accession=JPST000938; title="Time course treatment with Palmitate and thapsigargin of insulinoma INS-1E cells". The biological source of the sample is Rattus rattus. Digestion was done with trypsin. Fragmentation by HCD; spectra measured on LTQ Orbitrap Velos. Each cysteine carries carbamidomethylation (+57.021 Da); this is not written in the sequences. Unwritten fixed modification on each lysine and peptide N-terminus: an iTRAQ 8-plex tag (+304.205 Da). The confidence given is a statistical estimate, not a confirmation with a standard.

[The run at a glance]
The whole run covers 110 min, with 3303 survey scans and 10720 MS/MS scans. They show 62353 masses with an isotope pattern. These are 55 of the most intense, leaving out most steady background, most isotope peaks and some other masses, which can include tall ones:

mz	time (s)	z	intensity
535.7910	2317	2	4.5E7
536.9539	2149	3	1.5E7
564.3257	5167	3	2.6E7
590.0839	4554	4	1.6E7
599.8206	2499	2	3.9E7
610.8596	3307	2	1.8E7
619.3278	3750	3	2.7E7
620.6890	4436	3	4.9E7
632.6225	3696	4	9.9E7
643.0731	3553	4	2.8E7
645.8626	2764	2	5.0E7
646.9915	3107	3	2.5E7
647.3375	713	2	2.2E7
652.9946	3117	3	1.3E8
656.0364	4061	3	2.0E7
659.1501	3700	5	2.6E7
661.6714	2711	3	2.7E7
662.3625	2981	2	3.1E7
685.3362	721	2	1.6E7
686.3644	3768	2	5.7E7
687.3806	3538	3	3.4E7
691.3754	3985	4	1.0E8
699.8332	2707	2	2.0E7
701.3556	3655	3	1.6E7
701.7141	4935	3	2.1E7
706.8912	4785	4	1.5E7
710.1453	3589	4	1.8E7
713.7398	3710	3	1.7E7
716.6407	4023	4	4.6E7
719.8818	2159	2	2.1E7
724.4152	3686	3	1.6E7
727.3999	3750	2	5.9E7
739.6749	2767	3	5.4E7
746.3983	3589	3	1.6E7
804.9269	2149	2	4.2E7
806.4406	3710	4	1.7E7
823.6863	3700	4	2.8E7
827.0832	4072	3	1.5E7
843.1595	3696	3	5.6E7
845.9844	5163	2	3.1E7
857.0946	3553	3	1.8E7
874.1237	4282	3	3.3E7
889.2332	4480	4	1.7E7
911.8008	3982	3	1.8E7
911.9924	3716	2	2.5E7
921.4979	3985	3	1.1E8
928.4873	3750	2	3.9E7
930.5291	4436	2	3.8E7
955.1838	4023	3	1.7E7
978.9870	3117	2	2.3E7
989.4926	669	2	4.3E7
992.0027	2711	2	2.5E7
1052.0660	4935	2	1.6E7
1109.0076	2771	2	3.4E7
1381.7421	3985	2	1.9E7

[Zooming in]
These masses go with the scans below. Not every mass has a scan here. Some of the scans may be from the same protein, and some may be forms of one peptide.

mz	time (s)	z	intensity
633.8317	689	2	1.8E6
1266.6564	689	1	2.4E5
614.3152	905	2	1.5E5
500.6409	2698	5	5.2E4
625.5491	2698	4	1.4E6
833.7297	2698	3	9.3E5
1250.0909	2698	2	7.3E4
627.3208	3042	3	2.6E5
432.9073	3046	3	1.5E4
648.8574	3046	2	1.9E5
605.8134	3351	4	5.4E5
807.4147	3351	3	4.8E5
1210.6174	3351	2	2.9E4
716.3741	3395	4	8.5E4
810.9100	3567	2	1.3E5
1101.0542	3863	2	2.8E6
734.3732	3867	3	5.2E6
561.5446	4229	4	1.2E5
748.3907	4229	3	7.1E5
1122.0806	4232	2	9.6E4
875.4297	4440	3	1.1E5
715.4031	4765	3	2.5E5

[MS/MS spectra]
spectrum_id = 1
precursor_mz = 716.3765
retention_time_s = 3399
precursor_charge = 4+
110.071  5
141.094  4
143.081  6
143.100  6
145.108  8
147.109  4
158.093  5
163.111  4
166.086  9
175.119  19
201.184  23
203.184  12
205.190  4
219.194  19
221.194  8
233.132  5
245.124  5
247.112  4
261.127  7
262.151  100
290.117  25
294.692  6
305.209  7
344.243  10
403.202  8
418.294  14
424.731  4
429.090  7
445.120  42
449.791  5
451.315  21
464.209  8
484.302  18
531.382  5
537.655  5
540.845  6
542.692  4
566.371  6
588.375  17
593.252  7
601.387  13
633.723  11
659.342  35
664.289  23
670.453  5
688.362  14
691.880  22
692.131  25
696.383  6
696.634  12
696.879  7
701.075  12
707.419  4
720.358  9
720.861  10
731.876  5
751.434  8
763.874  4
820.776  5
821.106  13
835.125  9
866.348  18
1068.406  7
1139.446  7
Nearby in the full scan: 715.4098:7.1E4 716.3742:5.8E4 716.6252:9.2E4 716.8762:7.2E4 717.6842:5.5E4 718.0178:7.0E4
Possible sequences:
- LLRPNS(+79.97)LKLASDSDAESDSR (very strong)
Source protein: MAP kinase-activating death domain protein (Madd, O08873, Rattus norvegicus)
Fragment matches: y1-NH3 (158.09), y1 (175.12), y2-NH3 (245.12), y2 (262.15), tag ion (305.21), b3++ (344.24), b1 (418.29), b5++ (449.79), y4 (464.21), b6-H3PO4++ (484.30), b2 (531.38), b8+++ (537.66), b7-H3PO4++ (540.85), y5 (593.25), y6 (664.29), b3-NH3 (670.45), prec-H3PO4++++ (691.88), prec-H3PO4++++ isotope (692.13), y8 (866.35), y10 (1068.41), y11 (1139.45)

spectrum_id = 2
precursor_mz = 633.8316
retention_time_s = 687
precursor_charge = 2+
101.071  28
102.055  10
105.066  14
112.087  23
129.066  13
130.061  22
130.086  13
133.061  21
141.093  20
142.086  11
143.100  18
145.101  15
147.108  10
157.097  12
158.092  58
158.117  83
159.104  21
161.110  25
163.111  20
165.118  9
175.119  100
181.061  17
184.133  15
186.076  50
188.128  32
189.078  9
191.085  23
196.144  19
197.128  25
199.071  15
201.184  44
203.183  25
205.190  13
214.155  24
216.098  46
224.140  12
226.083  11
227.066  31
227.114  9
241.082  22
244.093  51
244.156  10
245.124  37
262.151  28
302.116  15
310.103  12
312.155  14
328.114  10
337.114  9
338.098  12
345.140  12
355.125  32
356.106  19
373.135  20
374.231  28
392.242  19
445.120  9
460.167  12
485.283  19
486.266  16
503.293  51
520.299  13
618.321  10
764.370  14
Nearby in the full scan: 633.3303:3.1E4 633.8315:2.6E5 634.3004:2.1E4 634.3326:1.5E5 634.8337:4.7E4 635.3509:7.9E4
Possible sequences:
- SQEDQLSR (very strong)
Source protein: Charged multivesicular body protein 1A (Chmp1a, A0A8I6GLB8, Rattus norvegicus)
Fragment matches: imm. Q (101.07), imm. E (102.06), imm. R-NH3 (112.09), y1-NH3 (158.09), y1 (175.12), y2-NH3 (245.12), y2 (262.15), int QED-H2O (355.13), int QED (373.14), b1 (392.24), y4-H2O (485.28), y4-NH3 (486.27), y4 (503.29), b2 (520.30), y5 (618.32), b4 (764.37)

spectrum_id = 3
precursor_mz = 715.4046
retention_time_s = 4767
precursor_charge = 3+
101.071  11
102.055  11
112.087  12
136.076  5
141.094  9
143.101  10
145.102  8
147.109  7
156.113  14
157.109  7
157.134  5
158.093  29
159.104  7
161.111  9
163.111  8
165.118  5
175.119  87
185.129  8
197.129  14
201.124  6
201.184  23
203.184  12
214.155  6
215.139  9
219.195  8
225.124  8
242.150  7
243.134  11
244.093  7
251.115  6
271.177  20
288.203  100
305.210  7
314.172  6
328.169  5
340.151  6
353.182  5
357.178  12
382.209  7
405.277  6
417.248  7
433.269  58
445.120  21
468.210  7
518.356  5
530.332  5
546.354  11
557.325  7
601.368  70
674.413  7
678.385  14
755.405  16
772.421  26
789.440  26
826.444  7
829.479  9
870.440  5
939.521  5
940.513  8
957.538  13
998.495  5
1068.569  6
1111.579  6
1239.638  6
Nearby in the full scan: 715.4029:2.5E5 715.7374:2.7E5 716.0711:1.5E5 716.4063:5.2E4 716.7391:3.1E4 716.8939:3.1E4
Possible sequences:
- QLQDIERQLDALELR (very strong)
Source protein: MICAL-like protein 2 (Micall2, D3ZEN0, Rattus norvegicus)
Fragment matches: imm. Q (101.07), imm. E (102.06), imm. R-NH3 (112.09), y1-H2O (157.11), int AL-CO (157.13), y1-NH3 (158.09), y1 (175.12), int AL (185.13), int LQ-CO (214.16), int IE-CO (215.14), int IE-H2O (225.12), int LQ (242.15), int IE (243.13), int QD (244.09), y2-NH3 (271.18), y2 (288.20), tag ion (305.21), int ALE (314.17), int LQD (357.18), a1 (405.28), y3 (417.25), b1 (433.27), a2 (518.36), y4 (530.33), b2 (546.35), y9++ (557.33), y5 (601.37), b3 (674.41), y11++ (678.39), b10++ (772.42), b4 (789.44), y7 (829.48), y8-H2O (939.52), y8-NH3 (940.51), y8 (957.54)

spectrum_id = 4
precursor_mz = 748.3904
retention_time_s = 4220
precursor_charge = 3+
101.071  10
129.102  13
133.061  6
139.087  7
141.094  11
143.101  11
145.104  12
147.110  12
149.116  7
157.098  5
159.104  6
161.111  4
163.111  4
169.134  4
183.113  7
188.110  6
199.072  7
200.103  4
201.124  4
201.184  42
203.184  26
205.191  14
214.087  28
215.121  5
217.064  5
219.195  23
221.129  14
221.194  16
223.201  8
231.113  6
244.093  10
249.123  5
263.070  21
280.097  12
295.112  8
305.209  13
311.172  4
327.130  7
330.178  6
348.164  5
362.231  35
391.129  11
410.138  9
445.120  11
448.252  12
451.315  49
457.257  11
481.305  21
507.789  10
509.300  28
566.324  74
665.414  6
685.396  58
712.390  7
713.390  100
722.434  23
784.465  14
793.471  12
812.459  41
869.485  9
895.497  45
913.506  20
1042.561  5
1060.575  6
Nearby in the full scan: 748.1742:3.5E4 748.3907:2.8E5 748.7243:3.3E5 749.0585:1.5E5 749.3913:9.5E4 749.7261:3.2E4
Possible sequences:
- GFGFVTFM(+15.99)DQAGVDK (very strong)
Source protein: RNA-binding protein Musashi homolog 1 (Msi1, Q8K3P4, Rattus norvegicus)
Fragment matches: imm. Q (101.07), int GV-CO (129.10), int GV (157.10), int VT-H2O (183.11), int QA (200.10), int VT (201.12), int TF-CO (221.13), int TF-H2O (231.11), int DQ (244.09), int TF (249.12), int M(+15.99)D (263.07), int FM(+15.99) (295.11), tag ion (305.21), b1 (362.23), int M(+15.99)DQ (391.13), int FM(+15.99)D (410.14), y1 (451.32), a2 (481.31), b2 (509.30), b3 (566.32), y3 (665.41), a4 (685.40), b4 (713.39), y4 (722.43), a5 (784.47), y5 (793.47), b5 (812.46), b6-H2O (895.50), b6 (913.51), b7-H2O (1042.56), b7 (1060.58)

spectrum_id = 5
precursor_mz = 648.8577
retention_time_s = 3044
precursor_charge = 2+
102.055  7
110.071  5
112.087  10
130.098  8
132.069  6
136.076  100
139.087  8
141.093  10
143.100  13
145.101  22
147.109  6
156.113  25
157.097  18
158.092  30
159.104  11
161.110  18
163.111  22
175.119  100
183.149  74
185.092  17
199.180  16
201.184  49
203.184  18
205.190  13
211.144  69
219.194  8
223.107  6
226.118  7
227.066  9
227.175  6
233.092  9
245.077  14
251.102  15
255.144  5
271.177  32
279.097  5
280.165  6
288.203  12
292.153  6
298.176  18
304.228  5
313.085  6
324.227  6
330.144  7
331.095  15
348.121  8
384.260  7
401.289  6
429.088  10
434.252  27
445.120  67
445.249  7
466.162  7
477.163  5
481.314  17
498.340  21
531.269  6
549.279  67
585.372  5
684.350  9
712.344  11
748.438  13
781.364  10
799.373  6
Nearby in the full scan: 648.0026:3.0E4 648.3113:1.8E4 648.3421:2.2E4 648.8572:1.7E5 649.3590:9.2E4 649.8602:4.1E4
Possible sequences:
- EDYSPLIR (very strong)
Source protein: Ubiquitin-protein ligase E3A (Ube3a, A0ABK0L068, Rattus norvegicus)
Fragment matches: imm. E (102.06), imm. R-NH3 (112.09), imm. Y (136.08), int SP-CO (157.10), y1-NH3 (158.09), y1 (175.12), int PL-CO (183.15), int SP (185.09), int LI-CO (199.18), int PL (211.14), int YS-CO (223.11), int LI (227.18), int YS-H2O (233.09), int YS (251.10), y2-NH3 (271.18), int DY (279.10), int SPL-H2O (280.17), y2 (288.20), int SPL (298.18), int PLI (324.23), y3-NH3 (384.26), y3 (401.29), b1 (434.25), y4-NH3 (481.31), y4 (498.34), b2-H2O (531.27), b2 (549.28), y5 (585.37), a3 (684.35), b3 (712.34), y6 (748.44), b4-H2O (781.36), b4 (799.37)

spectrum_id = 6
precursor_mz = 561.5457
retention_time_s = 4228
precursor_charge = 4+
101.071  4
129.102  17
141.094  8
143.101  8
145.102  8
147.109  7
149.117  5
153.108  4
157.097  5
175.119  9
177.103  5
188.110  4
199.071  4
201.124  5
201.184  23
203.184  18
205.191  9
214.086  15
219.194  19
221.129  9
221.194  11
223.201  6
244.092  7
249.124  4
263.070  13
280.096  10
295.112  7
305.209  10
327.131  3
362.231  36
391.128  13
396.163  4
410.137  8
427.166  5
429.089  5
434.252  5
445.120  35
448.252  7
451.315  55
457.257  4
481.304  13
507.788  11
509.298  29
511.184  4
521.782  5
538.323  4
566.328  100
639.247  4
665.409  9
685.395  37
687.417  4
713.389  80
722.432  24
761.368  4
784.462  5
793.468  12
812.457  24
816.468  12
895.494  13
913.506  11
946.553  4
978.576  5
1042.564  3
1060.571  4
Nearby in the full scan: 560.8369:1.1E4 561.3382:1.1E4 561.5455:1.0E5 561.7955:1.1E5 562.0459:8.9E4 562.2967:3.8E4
Same neutral mass as scan 4, in a different charge state and at about the same time. Recurring here: that scan's b4, b5, b6, b7, y1, y3, y4 and y5.
Possible sequences:
- GFGFVTFM(+15.99)DQAGVDK (very strong)
Source protein: RNA-binding protein Musashi homolog 1 (Msi1, Q8K3P4, Rattus norvegicus)
Fragment matches: imm. Q (101.07), int GV-CO (129.10), int GV (157.10), int VT (201.12), int TF-CO (221.13), int DQ (244.09), int TF (249.12), int M(+15.99)D (263.07), int FM(+15.99) (295.11), tag ion (305.21), b1 (362.23), int M(+15.99)DQ (391.13), int TFM(+15.99) (396.16), int FM(+15.99)D (410.14), y1 (451.32), a2 (481.30), b2 (509.30), int TFM(+15.99)D (511.18), a3 (538.32), y3 (665.41), a4 (685.40), b4 (713.39), y4 (722.43), a5 (784.46), y5 (793.47), b5 (812.46), b6-H2O (895.49), b6 (913.51), b7-H2O (1042.56), b7 (1060.57)

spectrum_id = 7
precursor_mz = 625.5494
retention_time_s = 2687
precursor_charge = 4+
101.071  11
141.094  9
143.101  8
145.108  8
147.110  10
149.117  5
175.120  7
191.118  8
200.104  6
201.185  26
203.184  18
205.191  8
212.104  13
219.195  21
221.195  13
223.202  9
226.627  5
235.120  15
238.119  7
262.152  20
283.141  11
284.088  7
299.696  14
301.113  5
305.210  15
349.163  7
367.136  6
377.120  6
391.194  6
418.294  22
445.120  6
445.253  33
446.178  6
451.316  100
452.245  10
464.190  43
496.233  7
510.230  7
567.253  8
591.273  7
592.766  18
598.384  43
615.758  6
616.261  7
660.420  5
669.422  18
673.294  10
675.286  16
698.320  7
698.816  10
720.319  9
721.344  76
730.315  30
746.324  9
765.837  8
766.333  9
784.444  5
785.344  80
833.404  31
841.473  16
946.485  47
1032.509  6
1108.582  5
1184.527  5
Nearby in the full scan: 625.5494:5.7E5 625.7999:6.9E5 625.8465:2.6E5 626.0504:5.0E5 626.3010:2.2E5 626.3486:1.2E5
Possible sequences:
- M(+15.99)W(+31.99)DPHNDPNAQGDAFK (strong)
Source protein: U1 small nuclear ribonucleoprotein 70 kDa (Snrnp70, F7FIU1, Rattus norvegicus)
Fragment matches: imm. Q (101.07), int PNA (283.14), y2++ (299.70), int QGD (301.11), tag ion (305.21), int PHN (349.16), int HND (367.14), y1 (451.32), b1 (452.25), int DPHN (464.19), b5++ (510.23), b6++ (567.25), y2 (598.38), b7-H2O++ (615.76), b7-NH3++ (616.26), y3 (669.42), b8++ (673.29), int PHNDPN (675.29), b3-CH4SO (721.34), b9++ (730.32), b10++ (765.84), b10++ isotope (766.33), y4 (784.44), b3 (785.34), y5 (841.47), b7-CH4SO (1184.53)

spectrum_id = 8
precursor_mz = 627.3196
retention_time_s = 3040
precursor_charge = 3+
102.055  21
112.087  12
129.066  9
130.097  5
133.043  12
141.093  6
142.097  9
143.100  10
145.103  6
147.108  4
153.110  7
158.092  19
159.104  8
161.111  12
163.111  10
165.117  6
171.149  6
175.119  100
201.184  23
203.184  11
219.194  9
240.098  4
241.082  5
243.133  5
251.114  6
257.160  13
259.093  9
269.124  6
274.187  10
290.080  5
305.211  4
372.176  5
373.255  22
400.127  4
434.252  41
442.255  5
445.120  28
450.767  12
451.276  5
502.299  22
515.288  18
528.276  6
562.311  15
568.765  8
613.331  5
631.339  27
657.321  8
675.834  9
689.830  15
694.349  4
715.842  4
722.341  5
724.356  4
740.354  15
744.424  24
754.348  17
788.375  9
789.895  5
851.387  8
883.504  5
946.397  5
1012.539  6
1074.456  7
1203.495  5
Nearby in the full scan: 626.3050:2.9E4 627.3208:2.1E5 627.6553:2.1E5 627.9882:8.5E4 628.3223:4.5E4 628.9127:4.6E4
Possible sequences:
- EQCEERIEEVVR (very strong)
Source protein: Golgi membrane protein 1 (Golm1, A0ABK0M4C4, Rattus norvegicus)
Fragment matches: imm. E (102.06), imm. R-NH3 (112.09), imm. C(cam) (133.04), y1-NH3 (158.09), y1 (175.12), int EE-H2O (241.08), int IE (243.13), y2-NH3 (257.16), int EE (259.09), y2 (274.19), int CE (290.08), tag ion (305.21), int IEE (372.18), y3 (373.26), b1 (434.25), y7-NH3++ (442.26), y7++ (450.77), y7++ isotope (451.28), y4 (502.30), y8++ (515.29), int EERI (528.28), b2 (562.31), b6++ (568.77), y5-H2O (613.33), y5 (631.34), b8++ (689.83), a3 (694.35), b3 (722.34), y6 (744.42), b9++ (754.35), b4 (851.39), y7-NH3 (883.50), y8-NH3 (1012.54)

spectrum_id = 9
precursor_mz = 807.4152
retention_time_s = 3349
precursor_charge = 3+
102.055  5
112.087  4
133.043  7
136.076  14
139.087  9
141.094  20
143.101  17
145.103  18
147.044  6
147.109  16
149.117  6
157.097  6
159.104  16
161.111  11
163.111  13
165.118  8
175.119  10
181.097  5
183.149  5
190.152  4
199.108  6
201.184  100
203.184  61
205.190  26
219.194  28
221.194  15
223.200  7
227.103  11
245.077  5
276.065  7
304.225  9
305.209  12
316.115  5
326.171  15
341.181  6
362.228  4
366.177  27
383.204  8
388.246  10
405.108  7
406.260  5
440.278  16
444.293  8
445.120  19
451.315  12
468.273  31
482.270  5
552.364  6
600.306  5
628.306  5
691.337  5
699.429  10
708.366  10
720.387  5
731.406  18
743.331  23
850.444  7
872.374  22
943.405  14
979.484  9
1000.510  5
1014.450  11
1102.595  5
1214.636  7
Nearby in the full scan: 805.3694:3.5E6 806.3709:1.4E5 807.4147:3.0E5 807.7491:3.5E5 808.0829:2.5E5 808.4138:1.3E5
Possible sequences:
- YCDEAAPERPLDFTK (very strong)
Source protein: Nucleolar complex protein 3 homolog (Noc3l, D4AB23, Rattus norvegicus)
Fragment matches: imm. E (102.06), imm. R-NH3 (112.09), imm. C(cam) (133.04), imm. Y (136.08), tag ion (305.21), int DEA (316.12), int PLD (326.17), int PER (383.20), int CDE (405.11), a1 (440.28), y1 (451.32), b1 (468.27), int RPLD (482.27), y2 (552.36), a2 (600.31), b2 (628.31), y3 (699.43), int PERPLD (708.37), b3 (743.33), b4 (872.37), b5 (943.41), b6 (1014.45)

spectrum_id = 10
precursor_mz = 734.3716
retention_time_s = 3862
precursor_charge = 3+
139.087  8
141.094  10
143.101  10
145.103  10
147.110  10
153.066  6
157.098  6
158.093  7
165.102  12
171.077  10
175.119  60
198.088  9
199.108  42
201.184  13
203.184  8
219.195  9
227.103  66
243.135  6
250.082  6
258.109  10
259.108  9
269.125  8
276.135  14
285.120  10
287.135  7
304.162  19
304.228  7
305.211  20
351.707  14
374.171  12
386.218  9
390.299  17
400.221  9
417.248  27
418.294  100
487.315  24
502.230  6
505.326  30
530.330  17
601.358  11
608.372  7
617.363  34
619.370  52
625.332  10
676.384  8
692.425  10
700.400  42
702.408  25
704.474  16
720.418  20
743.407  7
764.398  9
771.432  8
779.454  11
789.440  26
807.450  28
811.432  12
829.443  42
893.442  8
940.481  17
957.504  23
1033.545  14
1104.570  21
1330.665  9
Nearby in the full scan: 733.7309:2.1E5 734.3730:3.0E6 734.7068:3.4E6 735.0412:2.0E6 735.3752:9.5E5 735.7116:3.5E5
Possible sequences:
- LSNTSPEFQEM(+15.99)SLLER (very strong)
Source protein: Phosphatidylinositol-3-phosphatase SAC1 (Sacm1l, Q9ES21, Rattus norvegicus)
Fragment matches: y1-NH3 (158.09), y1 (175.12), int PE-CO (199.11), int PE (227.10), int LE (243.14), int QE (258.11), int FQ (276.14), y2-NH3 (287.14), y2 (304.16), tag ion (305.21), int PEF (374.17), a1 (390.30), y3-NH3 (400.22), y3 (417.25), b1 (418.29), b2-H2O (487.32), int PEFQ (502.23), b2 (505.33), y4 (530.33), b3-H2O (601.36), y5 (617.36), b3 (619.37), a4 (692.43), y6-CH4SO (700.40), b4-H2O (702.41), b4 (720.42), y6 (764.40), a5 (779.45), b5-H2O (789.44), b5 (807.45), y7-CH4SO (829.44), y7 (893.44), y8-CH4SO (957.50), b7 (1033.55), y9-CH4SO (1104.57), y11-CH4SO (1330.67)

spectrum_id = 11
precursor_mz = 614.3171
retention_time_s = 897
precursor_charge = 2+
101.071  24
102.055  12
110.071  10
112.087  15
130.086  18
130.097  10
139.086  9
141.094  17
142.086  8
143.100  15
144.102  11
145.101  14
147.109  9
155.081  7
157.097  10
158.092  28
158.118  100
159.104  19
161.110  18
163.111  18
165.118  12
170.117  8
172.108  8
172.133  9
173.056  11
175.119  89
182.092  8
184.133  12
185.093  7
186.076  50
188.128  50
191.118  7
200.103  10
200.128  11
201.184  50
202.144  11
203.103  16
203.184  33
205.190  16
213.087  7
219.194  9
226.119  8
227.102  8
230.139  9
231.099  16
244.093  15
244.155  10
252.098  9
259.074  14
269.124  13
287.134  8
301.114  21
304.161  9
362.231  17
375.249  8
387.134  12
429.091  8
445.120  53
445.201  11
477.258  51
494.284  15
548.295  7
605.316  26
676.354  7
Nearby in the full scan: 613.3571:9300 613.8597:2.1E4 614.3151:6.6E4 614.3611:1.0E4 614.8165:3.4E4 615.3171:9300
Possible sequences:
- GDQAFTER (very strong)
Source protein: non-specific serine/threonine protein kinase (Mapkapk2, Q80ZF4, Rattus norvegicus)
Fragment matches: imm. Q (101.07), imm. E (102.06), imm. R-NH3 (112.09), y1-NH3 (158.09), y1 (175.12), y2-NH3 (287.13), y2 (304.16), b1 (362.23), b2 (477.26), b3 (605.32), b4 (676.35)

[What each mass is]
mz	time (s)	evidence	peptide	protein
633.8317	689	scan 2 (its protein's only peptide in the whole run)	SQEDQLSR	Chmp1a (rests on one peptide)
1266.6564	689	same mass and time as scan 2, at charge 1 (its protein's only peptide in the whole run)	SQEDQLSR	Chmp1a (rests on one peptide)
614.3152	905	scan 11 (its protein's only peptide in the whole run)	GDQAFTER	Mapkapk2 (rests on one peptide)
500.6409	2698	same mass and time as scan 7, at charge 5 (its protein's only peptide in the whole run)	M(+15.99)W(+31.99)DPHNDPNAQGDAFK	Snrnp70 (rests on one peptide)
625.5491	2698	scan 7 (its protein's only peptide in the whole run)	M(+15.99)W(+31.99)DPHNDPNAQGDAFK	Snrnp70 (rests on one peptide)
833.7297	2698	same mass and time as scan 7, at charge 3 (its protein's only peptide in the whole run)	M(+15.99)W(+31.99)DPHNDPNAQGDAFK	Snrnp70 (rests on one peptide)
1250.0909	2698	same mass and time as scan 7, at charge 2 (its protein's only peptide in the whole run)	M(+15.99)W(+31.99)DPHNDPNAQGDAFK	Snrnp70 (rests on one peptide)
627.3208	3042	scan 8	EQCEERIEEVVR	Golm1
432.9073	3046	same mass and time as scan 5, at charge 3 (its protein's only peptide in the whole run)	EDYSPLIR	Ube3a (rests on one peptide)
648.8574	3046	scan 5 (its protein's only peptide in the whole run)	EDYSPLIR	Ube3a (rests on one peptide)
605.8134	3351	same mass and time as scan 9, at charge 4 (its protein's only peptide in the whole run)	YCDEAAPERPLDFTK	Noc3l (rests on one peptide)
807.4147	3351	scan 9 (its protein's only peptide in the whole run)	YCDEAAPERPLDFTK	Noc3l (rests on one peptide)
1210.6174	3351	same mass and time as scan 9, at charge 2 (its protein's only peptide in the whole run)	YCDEAAPERPLDFTK	Noc3l (rests on one peptide)
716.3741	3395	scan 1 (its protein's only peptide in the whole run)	LLRPNS(+79.97)LKLASDSDAESDSR	Madd (rests on one peptide)
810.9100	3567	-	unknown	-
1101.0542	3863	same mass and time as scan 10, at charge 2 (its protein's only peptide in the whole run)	LSNTSPEFQEM(+15.99)SLLER	Sacm1l (rests on one peptide)
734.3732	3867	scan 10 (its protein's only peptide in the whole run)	LSNTSPEFQEM(+15.99)SLLER	Sacm1l (rests on one peptide)
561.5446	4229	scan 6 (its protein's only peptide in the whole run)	GFGFVTFM(+15.99)DQAGVDK	Msi1 (rests on one peptide)
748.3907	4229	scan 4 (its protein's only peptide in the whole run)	GFGFVTFM(+15.99)DQAGVDK	Msi1 (rests on one peptide)
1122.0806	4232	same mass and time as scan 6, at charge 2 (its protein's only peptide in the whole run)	GFGFVTFM(+15.99)DQAGVDK	Msi1 (rests on one peptide)
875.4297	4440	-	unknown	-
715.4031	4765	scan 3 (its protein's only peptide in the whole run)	QLQDIERQLDALELR	Micall2 (rests on one peptide)